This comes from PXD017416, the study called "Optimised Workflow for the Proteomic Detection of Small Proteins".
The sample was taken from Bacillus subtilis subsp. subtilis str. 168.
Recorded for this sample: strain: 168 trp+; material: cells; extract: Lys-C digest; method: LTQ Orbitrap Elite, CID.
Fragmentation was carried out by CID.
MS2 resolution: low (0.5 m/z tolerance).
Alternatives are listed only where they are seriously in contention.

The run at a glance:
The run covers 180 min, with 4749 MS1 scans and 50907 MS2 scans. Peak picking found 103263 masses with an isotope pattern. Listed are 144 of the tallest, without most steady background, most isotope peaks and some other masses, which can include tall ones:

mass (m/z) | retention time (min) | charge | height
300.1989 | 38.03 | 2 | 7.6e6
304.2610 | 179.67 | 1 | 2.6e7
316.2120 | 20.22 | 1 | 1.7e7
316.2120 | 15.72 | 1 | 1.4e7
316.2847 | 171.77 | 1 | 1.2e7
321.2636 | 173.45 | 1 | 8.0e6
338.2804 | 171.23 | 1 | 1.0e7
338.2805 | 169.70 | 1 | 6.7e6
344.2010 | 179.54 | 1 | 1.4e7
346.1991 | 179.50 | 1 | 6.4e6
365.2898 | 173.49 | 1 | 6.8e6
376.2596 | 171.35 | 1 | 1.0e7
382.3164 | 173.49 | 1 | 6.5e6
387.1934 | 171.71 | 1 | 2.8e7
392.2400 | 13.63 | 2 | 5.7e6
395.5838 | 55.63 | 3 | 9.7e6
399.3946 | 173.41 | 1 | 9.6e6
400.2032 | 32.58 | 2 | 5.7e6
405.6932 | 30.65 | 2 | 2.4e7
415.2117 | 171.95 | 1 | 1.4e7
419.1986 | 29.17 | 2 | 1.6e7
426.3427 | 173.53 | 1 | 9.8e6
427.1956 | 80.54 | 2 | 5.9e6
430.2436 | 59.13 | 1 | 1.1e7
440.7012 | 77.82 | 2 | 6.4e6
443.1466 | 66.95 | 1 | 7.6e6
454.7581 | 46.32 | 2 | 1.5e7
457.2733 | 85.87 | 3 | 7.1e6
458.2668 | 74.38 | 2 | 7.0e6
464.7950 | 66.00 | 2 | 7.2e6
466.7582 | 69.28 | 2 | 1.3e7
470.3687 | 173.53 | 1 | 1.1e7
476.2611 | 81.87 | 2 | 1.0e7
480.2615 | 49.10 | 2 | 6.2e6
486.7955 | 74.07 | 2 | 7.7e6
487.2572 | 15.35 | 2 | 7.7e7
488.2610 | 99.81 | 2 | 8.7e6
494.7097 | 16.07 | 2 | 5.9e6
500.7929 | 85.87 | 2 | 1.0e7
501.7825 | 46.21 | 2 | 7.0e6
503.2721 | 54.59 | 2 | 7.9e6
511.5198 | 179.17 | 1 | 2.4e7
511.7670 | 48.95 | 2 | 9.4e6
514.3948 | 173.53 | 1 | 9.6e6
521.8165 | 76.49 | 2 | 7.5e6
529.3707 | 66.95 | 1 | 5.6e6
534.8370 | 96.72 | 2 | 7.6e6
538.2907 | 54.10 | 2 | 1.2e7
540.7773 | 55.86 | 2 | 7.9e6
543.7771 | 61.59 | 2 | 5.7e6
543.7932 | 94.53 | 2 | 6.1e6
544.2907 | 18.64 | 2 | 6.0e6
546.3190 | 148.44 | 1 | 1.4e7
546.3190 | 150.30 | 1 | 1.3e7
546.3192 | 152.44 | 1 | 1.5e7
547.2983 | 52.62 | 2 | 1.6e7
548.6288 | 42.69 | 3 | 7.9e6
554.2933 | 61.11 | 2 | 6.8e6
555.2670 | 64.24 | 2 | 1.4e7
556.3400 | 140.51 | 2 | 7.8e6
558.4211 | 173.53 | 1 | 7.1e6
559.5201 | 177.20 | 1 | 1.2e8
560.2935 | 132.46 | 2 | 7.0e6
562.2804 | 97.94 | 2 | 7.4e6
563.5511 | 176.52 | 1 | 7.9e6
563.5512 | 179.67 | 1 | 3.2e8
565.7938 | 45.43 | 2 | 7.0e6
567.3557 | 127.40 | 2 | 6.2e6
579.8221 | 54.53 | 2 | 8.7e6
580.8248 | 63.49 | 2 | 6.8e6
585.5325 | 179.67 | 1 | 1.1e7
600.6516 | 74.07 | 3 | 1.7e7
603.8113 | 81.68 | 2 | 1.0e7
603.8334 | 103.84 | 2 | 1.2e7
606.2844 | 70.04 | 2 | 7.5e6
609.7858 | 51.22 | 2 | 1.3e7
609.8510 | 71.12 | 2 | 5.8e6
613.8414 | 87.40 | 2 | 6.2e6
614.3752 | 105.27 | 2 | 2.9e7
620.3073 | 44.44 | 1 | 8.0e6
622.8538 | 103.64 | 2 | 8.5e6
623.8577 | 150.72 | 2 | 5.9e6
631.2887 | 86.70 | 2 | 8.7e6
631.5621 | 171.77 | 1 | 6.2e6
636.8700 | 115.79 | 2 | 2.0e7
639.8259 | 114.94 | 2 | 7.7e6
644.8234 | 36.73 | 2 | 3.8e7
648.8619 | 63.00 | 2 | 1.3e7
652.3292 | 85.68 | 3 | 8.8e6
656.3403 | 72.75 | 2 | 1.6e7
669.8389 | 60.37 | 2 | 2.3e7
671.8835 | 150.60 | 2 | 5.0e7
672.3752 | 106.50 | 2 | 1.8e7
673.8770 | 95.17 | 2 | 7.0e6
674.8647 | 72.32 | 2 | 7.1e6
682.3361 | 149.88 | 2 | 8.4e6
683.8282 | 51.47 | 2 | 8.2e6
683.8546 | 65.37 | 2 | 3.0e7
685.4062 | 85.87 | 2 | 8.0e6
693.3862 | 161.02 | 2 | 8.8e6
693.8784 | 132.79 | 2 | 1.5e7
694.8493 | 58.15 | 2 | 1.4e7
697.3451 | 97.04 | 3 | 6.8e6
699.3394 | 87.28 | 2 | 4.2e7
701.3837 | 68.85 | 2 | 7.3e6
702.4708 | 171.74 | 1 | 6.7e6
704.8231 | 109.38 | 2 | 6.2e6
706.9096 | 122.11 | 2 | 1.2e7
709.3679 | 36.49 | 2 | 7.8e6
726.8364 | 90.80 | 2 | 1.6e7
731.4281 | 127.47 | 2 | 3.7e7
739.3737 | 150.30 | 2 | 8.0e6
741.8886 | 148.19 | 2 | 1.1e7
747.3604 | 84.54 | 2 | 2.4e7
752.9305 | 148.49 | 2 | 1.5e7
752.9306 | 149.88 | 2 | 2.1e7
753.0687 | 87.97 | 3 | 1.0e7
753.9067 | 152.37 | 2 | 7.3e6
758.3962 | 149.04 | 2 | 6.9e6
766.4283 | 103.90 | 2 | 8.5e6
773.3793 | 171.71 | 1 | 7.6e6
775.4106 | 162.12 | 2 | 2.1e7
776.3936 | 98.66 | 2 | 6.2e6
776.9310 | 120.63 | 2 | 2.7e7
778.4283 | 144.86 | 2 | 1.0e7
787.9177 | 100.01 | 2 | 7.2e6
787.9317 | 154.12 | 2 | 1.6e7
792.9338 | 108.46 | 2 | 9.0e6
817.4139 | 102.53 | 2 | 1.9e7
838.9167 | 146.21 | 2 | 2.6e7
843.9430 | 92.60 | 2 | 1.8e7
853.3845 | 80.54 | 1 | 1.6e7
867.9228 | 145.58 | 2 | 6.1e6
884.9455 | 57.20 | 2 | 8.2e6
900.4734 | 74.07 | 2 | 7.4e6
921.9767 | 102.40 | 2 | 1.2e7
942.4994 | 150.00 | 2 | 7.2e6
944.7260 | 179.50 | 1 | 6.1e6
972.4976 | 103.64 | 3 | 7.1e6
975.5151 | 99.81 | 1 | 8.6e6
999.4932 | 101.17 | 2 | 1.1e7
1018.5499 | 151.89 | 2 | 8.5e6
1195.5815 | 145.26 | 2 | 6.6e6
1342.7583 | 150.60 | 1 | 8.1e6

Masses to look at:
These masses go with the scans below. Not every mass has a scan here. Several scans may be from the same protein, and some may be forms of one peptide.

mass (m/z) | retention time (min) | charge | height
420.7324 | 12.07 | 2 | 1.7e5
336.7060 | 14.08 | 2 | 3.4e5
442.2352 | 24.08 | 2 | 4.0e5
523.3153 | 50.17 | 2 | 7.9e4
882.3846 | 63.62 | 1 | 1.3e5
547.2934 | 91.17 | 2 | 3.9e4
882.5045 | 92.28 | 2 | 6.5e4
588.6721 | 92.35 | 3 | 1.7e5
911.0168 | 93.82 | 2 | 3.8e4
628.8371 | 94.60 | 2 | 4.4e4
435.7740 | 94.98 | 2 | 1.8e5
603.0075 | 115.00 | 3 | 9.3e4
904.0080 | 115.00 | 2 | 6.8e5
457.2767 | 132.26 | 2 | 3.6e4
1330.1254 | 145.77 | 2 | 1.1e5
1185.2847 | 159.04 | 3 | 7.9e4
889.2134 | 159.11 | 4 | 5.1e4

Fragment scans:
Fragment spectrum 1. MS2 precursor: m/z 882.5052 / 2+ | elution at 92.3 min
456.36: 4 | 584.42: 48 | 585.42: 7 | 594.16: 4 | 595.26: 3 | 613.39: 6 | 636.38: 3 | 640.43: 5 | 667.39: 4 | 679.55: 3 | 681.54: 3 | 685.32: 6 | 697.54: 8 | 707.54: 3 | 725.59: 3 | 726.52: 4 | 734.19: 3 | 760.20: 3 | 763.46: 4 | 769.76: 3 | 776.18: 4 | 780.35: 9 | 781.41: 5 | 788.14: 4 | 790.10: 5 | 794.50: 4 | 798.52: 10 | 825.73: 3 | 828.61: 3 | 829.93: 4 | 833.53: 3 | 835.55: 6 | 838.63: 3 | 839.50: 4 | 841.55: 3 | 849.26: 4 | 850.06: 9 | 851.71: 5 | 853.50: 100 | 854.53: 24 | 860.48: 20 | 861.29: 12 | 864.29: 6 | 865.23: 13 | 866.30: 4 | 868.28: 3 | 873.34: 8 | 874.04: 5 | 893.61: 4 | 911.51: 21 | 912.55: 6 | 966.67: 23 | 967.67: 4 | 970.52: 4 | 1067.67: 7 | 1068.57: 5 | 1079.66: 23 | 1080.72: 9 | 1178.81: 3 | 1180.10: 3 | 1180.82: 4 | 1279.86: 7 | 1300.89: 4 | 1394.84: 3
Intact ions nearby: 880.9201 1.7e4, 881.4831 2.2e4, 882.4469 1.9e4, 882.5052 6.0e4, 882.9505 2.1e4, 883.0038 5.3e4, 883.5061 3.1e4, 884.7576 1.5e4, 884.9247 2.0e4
Putative peptide: GQIADTVLLPGDPLRAK
Confidence: confident, 99%
Also possible: none found
From: Purine nucleoside phosphorylase DeoD-type (deoD, O34925)
Ion assignments: y8 at 853.50 | y5 at 584.42 | y8 iso1 at 854.53 | y9 at 966.67 | y10 at 1079.66 | b9 at 911.51 | b8 at 798.52 | b8-H2O at 780.35 | y10 iso1 at 1080.72 | y5 iso1 at 585.42 | y12 at 1279.86 | y8-H2O at 835.55 | b9 iso1 at 912.55 | b7 at 685.32 | y12++ at 640.43 | b9-H2O at 893.61 | y9 iso1 at 967.67 | b7-H2O at 667.39 | y11 at 1178.81 | y13 at 1394.84

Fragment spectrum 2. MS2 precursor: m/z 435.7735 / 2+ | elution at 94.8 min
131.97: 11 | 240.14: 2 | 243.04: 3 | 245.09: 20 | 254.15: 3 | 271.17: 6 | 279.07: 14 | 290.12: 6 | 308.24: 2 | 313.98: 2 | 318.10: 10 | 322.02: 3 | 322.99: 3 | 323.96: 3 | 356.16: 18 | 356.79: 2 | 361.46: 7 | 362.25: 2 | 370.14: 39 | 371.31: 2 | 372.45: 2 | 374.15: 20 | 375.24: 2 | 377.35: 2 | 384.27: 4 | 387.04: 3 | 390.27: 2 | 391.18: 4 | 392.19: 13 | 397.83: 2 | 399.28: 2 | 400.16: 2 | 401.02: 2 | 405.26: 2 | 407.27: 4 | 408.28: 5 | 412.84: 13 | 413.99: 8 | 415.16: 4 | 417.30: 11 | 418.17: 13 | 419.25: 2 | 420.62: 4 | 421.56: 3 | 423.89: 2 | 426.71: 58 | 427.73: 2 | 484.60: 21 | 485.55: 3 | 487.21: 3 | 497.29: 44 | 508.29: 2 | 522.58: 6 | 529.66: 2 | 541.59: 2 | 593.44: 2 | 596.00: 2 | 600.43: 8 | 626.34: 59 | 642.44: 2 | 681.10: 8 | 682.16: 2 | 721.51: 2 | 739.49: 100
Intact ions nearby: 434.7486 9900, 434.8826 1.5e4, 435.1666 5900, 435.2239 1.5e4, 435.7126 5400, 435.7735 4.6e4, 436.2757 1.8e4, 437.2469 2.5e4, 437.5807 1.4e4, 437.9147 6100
Putative peptide: NRLLELL
Confidence: confident, 99%
Also possible: none found
From: Arginine repressor (argR, P17893)
Ion assignments: b6 at 739.49 | b5 at 626.34 | precursor-H2O++ at 426.71 | b4 at 497.29 | y3 at 374.15 | y2 at 245.09 | a3 or y3-H2O at 356.16 | y1 at 131.97 | y5 at 600.43 | b2 at 271.17 | b3 at 384.27 | b2-NH3 at 254.15 | y4 at 487.21 | a2 at 243.04 | b6-H2O at 721.51 | y3 iso1 at 375.24

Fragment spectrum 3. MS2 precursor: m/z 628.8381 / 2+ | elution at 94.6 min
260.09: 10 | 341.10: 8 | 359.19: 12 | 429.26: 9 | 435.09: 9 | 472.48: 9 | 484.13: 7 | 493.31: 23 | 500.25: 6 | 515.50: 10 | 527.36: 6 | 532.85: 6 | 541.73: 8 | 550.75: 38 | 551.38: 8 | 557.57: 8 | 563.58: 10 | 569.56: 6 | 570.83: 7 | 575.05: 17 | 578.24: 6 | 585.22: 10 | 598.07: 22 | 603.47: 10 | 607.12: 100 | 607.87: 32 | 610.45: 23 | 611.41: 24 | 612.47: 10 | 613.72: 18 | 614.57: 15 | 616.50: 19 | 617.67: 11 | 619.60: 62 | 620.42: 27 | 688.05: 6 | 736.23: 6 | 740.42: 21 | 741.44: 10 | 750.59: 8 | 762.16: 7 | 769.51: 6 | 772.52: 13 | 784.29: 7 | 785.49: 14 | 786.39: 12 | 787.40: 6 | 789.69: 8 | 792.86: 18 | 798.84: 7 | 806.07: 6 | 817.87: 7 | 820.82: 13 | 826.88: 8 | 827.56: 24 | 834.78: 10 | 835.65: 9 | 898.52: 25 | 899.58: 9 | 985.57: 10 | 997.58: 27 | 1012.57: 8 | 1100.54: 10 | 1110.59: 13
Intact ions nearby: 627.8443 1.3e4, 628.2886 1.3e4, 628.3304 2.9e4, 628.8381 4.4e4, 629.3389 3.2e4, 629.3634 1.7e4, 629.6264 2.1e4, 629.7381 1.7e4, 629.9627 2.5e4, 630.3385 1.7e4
Putative peptide: [Carbamyl]-IDSASHMIVLK
Confidence: probable, 85%
Also possible: none found
From: Arginine repressor (argR, P17893)
Ion assignments: precursor-H2O++ at 619.60 | y10++ at 550.75 | b9 at 997.58 | y8 or b8 at 898.52 | y7 at 827.56 | y9++ at 493.31 | y6 at 740.42 | b7 at 785.49 | b10 at 1110.59 | b3 or y3 at 359.19 | y10 at 1100.54 | y9 at 985.57 | y2 at 260.09 | y6 iso1 at 741.44 | y5 at 603.47 | y4 at 472.48 | b3-H2O at 341.10

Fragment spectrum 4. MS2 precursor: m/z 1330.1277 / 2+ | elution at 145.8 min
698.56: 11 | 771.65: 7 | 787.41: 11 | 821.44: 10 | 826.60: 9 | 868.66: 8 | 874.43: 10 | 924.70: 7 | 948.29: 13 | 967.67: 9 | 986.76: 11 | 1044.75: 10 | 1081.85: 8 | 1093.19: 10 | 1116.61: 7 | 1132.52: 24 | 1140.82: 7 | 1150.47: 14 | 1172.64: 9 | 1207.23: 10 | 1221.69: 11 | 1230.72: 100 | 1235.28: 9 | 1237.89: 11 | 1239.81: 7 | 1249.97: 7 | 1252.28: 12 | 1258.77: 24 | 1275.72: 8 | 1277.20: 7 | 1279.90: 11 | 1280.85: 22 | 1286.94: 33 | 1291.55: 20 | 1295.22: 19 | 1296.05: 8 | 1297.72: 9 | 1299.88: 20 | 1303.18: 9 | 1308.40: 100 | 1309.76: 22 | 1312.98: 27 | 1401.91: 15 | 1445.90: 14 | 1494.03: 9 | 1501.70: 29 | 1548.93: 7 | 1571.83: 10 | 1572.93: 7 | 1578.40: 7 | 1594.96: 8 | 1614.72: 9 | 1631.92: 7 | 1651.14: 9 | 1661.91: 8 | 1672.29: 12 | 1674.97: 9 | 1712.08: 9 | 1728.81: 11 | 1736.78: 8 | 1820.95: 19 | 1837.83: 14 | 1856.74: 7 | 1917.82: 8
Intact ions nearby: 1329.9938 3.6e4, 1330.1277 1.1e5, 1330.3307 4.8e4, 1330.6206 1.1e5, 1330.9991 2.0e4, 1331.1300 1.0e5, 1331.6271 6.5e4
Putative peptide: [Carbamyl]-GVPVTVGSVFTADQFYNDDSQIEK
Confidence: unlikely, 35%
Also possible: none found
From: Purine nucleoside phosphorylase DeoD-type (deoD, O34925), if the peptide is right
Ion assignments: y22++ at 1230.72 | y12 at 1501.70 | y10 at 1258.77 | y15 at 1820.95 | b14 at 1401.91 | b10 at 986.76 | b9-H2O at 821.44 | b16 at 1712.08 | b15 at 1548.93 | b12-H2O at 1140.82

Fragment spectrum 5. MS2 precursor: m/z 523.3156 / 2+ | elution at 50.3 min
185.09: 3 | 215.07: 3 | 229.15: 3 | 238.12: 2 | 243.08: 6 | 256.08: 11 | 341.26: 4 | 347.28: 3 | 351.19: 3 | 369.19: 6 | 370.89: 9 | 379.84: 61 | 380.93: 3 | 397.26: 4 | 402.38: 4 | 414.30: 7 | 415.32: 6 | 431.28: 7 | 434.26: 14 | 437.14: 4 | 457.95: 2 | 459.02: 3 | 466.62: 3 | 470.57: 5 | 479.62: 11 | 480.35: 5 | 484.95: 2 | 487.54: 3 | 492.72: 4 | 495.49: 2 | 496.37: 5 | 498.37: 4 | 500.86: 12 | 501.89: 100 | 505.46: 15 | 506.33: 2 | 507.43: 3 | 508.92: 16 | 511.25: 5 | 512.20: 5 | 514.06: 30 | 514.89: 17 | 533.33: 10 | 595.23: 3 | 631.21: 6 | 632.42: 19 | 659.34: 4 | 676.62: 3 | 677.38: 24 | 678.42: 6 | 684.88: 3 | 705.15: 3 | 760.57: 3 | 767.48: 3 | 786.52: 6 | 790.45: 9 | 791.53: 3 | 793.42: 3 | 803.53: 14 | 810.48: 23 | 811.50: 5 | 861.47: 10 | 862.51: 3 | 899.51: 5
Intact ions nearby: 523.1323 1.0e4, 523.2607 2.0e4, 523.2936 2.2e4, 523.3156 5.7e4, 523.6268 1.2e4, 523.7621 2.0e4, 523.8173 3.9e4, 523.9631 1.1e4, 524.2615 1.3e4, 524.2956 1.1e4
Putative peptide: LEK[Carbamyl]VVSSLK
Confidence: probable, 85%
Also possible: none found
From: 2,3-dihydro-2,3-dihydroxybenzoate dehydrogenase (dhbA, P39071)
Ion assignments: y6 at 632.42 | y7 at 803.53 | y4 at 434.26 | y5 at 533.33 | b3 at 414.30 | b2 at 243.08 | b4-NH3 at 496.37 | b8 at 899.51 | b3-NH3 at 397.26 | y3 at 347.28 | a2 at 215.07

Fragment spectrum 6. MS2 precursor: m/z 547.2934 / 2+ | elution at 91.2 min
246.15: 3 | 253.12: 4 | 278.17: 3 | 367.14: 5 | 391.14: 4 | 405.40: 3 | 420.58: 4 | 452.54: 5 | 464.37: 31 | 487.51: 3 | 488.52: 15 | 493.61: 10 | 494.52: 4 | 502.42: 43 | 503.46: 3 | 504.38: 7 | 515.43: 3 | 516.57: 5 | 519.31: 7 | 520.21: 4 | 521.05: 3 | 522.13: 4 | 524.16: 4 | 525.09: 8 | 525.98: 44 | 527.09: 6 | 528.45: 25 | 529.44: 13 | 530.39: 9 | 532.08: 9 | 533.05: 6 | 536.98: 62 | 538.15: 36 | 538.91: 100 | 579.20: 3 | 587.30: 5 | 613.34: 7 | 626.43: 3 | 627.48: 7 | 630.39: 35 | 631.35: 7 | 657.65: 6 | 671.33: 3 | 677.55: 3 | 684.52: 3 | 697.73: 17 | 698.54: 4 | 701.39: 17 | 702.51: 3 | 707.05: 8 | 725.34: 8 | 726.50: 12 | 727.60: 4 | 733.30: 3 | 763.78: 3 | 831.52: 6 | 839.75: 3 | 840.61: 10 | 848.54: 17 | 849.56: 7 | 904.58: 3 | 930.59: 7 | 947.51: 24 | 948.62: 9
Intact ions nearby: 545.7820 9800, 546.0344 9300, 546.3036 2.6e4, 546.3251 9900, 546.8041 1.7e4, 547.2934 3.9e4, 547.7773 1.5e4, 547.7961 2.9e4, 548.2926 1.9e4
Putative peptide: [Carbamyl]-RALMDAFVK
Confidence: possible, 55%
Also possible: none found
From: Arginine repressor (argR, P17893), if the peptide is right
Ion assignments: b5 at 630.39 | y4 at 464.37 | b8 at 947.51 | b7 at 848.54 | b6 at 701.39 | b8 iso1 at 948.62 | b8-NH3 at 930.59 | b7 iso1 at 849.56 | b5-NH3 at 613.34 | b5 iso1 at 631.35 | b7-NH3 at 831.52 | b2-H2O at 253.12 | b4 at 515.43 | y2 at 246.15 | b6 iso1 at 702.51

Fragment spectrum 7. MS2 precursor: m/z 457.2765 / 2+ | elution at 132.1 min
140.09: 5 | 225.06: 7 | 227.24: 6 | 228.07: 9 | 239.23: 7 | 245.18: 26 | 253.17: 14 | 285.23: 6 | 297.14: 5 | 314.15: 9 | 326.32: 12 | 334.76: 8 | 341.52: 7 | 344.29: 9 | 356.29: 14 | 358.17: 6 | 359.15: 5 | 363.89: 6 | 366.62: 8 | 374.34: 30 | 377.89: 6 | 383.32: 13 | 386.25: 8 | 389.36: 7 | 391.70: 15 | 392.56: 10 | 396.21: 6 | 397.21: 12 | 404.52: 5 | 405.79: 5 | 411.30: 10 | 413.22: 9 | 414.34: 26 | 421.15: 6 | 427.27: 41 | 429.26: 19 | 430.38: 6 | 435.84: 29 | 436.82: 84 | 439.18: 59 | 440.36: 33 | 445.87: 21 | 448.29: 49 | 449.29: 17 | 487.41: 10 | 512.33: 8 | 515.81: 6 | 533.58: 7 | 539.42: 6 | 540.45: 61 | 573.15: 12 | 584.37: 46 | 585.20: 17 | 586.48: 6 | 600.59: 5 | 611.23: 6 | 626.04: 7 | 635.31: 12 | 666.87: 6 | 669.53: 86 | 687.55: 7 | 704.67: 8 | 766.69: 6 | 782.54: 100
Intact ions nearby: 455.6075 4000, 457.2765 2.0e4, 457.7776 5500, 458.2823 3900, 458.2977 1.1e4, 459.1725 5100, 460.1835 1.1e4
Relative to scan 2, this peptide measures about 43.01 Da heavier. The peaks in common include that scan's y2, y3, y4 and y5. Shifted by that mass: that scan's b2 to 314.15, b3 to 427.27, b4 to 540.45, b5 to 669.53, b6 to 782.54.
Putative peptide: [Carbamyl]-NRLLELL
Confidence: probable, 85%
Also possible: none found
From: Arginine repressor (argR, P17893)
Ion assignments: b6 at 782.54 | b5 at 669.53 | b4 at 540.45 | precursor-H2O++ at 448.29 | b3 at 427.27 | y3 at 374.34 | y2 at 245.18 | y3-H2O at 356.29 | y4 at 487.41 | b2 at 314.15 | y2-H2O at 227.24 | y5 at 600.59 | b2-NH3 at 297.14

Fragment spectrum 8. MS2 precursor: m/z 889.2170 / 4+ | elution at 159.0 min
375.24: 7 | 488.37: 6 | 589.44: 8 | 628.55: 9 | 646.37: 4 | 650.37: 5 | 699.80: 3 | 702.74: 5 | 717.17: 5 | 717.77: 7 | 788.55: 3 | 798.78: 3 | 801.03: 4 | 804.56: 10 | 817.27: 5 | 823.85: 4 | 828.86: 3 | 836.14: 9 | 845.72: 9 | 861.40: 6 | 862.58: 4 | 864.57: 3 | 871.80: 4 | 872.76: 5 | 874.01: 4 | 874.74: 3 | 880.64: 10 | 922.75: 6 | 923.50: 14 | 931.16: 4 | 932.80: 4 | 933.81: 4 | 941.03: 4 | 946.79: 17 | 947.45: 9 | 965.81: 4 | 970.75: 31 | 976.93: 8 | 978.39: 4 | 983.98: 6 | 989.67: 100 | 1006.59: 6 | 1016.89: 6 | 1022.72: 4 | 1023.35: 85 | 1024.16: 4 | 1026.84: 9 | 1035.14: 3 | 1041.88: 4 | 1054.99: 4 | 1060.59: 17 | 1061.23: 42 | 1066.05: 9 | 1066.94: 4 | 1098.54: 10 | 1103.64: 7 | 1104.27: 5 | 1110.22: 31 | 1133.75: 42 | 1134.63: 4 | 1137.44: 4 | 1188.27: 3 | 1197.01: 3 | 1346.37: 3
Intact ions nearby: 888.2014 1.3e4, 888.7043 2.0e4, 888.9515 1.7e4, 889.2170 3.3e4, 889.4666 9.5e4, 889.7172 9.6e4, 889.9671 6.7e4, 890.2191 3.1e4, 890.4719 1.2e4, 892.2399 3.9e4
Putative peptide: [Carbamyl]-IAFITGAAQGIGEAVARTLASQGAHIAAVDYNPEK
Confidence: probable, 85%
Also possible: none found
From: 2,3-dihydro-2,3-dihydroxybenzoate dehydrogenase (dhbA, P39071)
Ion assignments: y30+++ or y9-NH3 at 989.67 | b31+++ or y31+++ at 1023.35 | y34+++ at 1133.75 | y28+++ at 946.79 | y23+++ at 804.56 | b6-H2O at 628.55 | b5 at 589.44 | b3 at 375.24 | y9 at 1006.59 | b4 at 488.37 | y5 at 650.37 | b6 at 646.37 | y7 at 864.57 | b8 at 788.55

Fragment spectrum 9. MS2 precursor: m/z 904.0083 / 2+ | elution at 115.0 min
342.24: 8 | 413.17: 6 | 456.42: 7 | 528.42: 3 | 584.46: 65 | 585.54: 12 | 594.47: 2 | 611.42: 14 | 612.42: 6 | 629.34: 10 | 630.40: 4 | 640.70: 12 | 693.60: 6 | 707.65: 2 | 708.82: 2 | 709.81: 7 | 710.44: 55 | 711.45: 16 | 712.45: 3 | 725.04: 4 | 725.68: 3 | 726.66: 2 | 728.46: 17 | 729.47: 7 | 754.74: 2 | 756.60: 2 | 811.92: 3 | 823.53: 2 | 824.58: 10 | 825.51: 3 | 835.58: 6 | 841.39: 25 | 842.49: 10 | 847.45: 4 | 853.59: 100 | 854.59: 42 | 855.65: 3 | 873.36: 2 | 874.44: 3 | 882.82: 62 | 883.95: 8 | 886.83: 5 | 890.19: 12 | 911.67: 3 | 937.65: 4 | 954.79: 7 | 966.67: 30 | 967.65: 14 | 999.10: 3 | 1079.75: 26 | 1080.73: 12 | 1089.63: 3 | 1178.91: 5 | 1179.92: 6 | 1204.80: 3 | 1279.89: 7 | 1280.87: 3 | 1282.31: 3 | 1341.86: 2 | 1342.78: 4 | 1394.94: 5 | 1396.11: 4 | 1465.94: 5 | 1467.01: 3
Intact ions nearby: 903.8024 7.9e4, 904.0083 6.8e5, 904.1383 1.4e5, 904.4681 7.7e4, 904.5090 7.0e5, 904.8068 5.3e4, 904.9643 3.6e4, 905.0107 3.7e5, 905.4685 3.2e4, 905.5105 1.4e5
Compared with scan 1, this peptide measures about 43.01 Da heavier. The peaks in common include that scan's y5, y8, y9, y10, y11, y12, y12++ and y13. Moved by the same mass: that scan's b7 to 728.46, b8 to 841.39.
Putative peptide: [Carbamyl]-GQIADTVLLPGDPLRAK
Confidence: probable, 85%
Also possible: none found
From: Purine nucleoside phosphorylase DeoD-type (deoD, O34925)
Ion assignments: y8 at 853.59 | y5 at 584.46 | b7-H2O at 710.44 | y8 iso1 at 854.59 | y9 at 966.67 | y10 at 1079.75 | b8 at 841.39 | b7 at 728.46 | b6-H2O at 611.42 | y9 iso1 at 967.65 | y10 iso1 at 1080.73 | y12++ at 640.70 | y5 iso1 at 585.54 | b8-NH3 at 824.58 | b8 iso1 at 842.49 | b6 at 629.34 | b3 at 342.24 | b7 iso1 at 729.47 | y12 at 1279.89 | y8-H2O at 835.58 | b4 at 413.17 | y14 at 1465.94 | y11 at 1178.91 | y13 at 1394.94 | y13 iso1 at 1396.11 | b9-NH3 at 937.65 | b6 iso1 at 630.40 | b5 at 528.42 | y12 iso1 at 1280.87 | y14 iso1 at 1467.01 | b8-NH3 iso1 at 825.51 | y7 at 756.60 | b8-H2O at 823.53

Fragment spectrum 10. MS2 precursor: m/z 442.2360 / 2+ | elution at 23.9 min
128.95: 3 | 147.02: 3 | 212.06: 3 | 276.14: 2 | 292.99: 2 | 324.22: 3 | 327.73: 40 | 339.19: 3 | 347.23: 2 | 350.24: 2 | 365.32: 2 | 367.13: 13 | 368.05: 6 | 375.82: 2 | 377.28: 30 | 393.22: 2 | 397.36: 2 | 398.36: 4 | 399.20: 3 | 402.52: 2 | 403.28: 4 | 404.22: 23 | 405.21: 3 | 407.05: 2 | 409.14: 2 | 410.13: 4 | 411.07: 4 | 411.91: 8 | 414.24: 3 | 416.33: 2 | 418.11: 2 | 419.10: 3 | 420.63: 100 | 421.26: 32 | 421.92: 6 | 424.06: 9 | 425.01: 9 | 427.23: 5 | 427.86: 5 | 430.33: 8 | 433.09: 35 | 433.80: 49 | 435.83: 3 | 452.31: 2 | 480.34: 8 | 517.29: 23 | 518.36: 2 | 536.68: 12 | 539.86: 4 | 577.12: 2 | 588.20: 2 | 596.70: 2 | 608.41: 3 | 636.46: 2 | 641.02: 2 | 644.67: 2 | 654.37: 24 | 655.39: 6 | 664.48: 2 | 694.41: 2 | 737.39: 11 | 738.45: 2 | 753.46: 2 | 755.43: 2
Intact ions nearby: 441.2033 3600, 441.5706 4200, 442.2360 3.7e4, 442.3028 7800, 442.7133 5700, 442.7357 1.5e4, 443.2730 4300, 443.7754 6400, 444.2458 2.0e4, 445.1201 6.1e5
Putative peptide: [Carbamyl]-SVHIGAEK
Confidence: probable, 85%
Also possible: none found
From: Purine nucleoside phosphorylase DeoD-type (deoD, O34925)
Ion assignments: y6++ at 327.73 | precursor-H2O++ at 433.09 | y7++ at 377.28 | y6 at 654.37 | y5 at 517.29 | y4 at 404.22 | b3 at 367.13 | b7 at 737.39 | b4 at 480.34 | y6 iso1 at 655.39 | y4 iso1 at 405.21 | y1 at 147.02 | b2-H2O at 212.06 | b6 at 608.41 | a3 at 339.19 | b7 iso1 at 738.45 | y2 at 276.14 | y3 at 347.23 | y5 iso1 at 518.36

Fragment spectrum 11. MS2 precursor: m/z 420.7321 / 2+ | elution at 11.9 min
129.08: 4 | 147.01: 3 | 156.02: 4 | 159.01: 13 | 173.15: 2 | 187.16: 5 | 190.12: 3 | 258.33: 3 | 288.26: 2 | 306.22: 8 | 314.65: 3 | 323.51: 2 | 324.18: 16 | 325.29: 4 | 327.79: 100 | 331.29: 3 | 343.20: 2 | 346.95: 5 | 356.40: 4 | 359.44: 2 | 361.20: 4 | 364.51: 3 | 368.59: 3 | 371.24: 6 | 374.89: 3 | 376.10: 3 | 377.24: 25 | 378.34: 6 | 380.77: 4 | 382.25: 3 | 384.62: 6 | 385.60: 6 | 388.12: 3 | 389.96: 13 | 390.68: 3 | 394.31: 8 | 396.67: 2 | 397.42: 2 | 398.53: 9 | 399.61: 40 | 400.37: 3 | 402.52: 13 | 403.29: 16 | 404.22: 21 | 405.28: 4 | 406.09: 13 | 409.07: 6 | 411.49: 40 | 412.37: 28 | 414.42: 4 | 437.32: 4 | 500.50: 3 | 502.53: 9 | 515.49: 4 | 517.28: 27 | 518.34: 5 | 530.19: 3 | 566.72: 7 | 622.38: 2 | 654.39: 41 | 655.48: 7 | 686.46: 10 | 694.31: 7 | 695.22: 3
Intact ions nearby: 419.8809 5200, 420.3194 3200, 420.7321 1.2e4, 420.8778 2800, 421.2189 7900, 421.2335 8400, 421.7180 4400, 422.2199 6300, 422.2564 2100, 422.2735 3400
Compared with scan 10, the neutral mass is about 43.01 Da lighter. The peaks in common include that scan's y4, y5, y6, y6++ and y7++. Moved by the same mass: that scan's b3 to 324.18, b4 to 437.32, b7 to 694.31.
Putative peptide: SVHIGAEK
Confidence: confident, 98%
Also possible: none found
From: Purine nucleoside phosphorylase DeoD-type (deoD, O34925)
Ion assignments: y6++ at 327.79 | y6 at 654.39 | precursor-H2O++ at 411.49 | y5 at 517.28 | y7++ at 377.24 | y4 at 404.22 | b3 at 324.18 | a2 at 159.01 | b3-H2O at 306.22 | b7 at 694.31 | y6 iso1 at 655.48 | y5 iso1 at 518.34 | b2 at 187.16 | y1-H2O at 129.08 | b4 at 437.32 | y4 iso1 at 405.28 | b7 iso1 at 695.22

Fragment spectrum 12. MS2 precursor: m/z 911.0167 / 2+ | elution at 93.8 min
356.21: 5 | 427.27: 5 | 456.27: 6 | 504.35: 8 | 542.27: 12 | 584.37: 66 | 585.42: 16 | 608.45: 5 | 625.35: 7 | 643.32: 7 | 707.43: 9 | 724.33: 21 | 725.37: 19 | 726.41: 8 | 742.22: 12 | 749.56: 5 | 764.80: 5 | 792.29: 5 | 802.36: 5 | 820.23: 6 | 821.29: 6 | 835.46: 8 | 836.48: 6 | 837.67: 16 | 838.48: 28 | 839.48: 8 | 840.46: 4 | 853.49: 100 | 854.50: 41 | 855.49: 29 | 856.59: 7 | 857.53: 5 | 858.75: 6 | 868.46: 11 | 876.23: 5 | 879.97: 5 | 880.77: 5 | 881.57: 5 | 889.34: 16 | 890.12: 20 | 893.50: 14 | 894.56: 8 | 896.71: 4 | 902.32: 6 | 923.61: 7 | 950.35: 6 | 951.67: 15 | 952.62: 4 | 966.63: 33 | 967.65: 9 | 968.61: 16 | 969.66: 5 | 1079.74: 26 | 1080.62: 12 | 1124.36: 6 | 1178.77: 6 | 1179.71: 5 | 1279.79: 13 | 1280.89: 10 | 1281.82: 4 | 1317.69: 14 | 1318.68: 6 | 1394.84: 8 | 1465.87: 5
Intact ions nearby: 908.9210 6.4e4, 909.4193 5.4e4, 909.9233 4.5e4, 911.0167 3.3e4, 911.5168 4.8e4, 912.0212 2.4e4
Compared with scan 1, the neutral mass is about 57.02 Da heavier. The peaks in common include that scan's y5, y8, y9, y10, y11, y12 and y13. Moved by the same mass: that scan's b7 to 742.22, b8 to 855.49, b9 to 968.61.
Putative peptide: [Carbamidomethyl]-GQIADTVLLPGDPLRAK
Confidence: likely, 65%
Also possible: none found
From: Purine nucleoside phosphorylase DeoD-type (deoD, O34925), if the peptide is right
Ion assignments: y8 at 853.49 | y5 at 584.37 | y8 iso1 at 854.50 | y9 at 966.63 | b8 at 855.49 | b8-NH3 at 838.48 | y10 at 1079.74 | b7-H2O at 724.33 | b9 at 968.61 | y5 iso1 at 585.42 | b13-NH3 at 1317.69 | y12 at 1279.79 | b7 at 742.22 | y10 iso1 at 1080.62 | b5 at 542.27 | y12 iso1 at 1280.89 | y9 iso1 at 967.65 | b8-NH3 iso1 at 839.48 | y8-H2O at 835.46 | y13 at 1394.84 | b8 iso1 at 856.59 | b6-H2O at 625.35 | b6 at 643.32 | b13-NH3 iso1 at 1318.68 | y11 at 1178.77 | b9 iso1 at 969.66 | y11 iso1 at 1179.71 | b4 at 427.27 | y14 at 1465.87

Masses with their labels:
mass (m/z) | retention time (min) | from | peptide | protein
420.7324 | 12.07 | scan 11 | SVHIGAEK | deoD
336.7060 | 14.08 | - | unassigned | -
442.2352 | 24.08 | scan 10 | [Carbamyl]-SVHIGAEK | deoD
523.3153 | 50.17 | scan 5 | LEK[Carbamyl]VVSSLK | dhbA
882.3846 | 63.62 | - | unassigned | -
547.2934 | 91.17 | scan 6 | [Carbamyl]-RALMDAFVK (uncertain) | argR, if the peptide is right
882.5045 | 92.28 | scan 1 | GQIADTVLLPGDPLRAK | deoD
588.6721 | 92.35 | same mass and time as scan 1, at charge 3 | GQIADTVLLPGDPLRAK | deoD
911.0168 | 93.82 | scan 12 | [Carbamidomethyl]-GQIADTVLLPGDPLRAK (uncertain) | deoD, if the peptide is right
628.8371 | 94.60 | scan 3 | [Carbamyl]-IDSASHMIVLK | argR
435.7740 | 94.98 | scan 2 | NRLLELL | argR
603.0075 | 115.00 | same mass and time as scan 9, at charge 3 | [Carbamyl]-GQIADTVLLPGDPLRAK | deoD
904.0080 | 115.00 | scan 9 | [Carbamyl]-GQIADTVLLPGDPLRAK | deoD
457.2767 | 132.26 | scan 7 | [Carbamyl]-NRLLELL | argR
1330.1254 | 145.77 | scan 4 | [Carbamyl]-GVPVTVGSVFTADQFYNDDSQIEK (only a guess) | deoD, if the peptide is right
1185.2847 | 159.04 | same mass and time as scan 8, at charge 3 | [Carbamyl]-IAFITGAAQGIGEAVARTLASQGAHIAAVDYNPEK | dhbA
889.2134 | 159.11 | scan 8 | [Carbamyl]-IAFITGAAQGIGEAVARTLASQGAHIAAVDYNPEK | dhbA

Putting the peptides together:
- Scans 1, 9, 10 and 11: 2 peptides of Purine nucleoside phosphorylase DeoD-type (deoD, O34925). These scans cover residues 2-26 of its 233 residues. Scans 4 and 12 may belong here too.
- Scans 2, 3 and 7: 2 peptides of Arginine repressor (argR, P17893). These scans cover residues 87-97 and 143-149 of its 149 residues. Scan 6 may belong here too.
- Scans 5 and 8: 2 peptides of 2,3-dihydro-2,3-dihydroxybenzoate dehydrogenase (dhbA, P39071). These scans cover residues 10-53 of its 261 residues.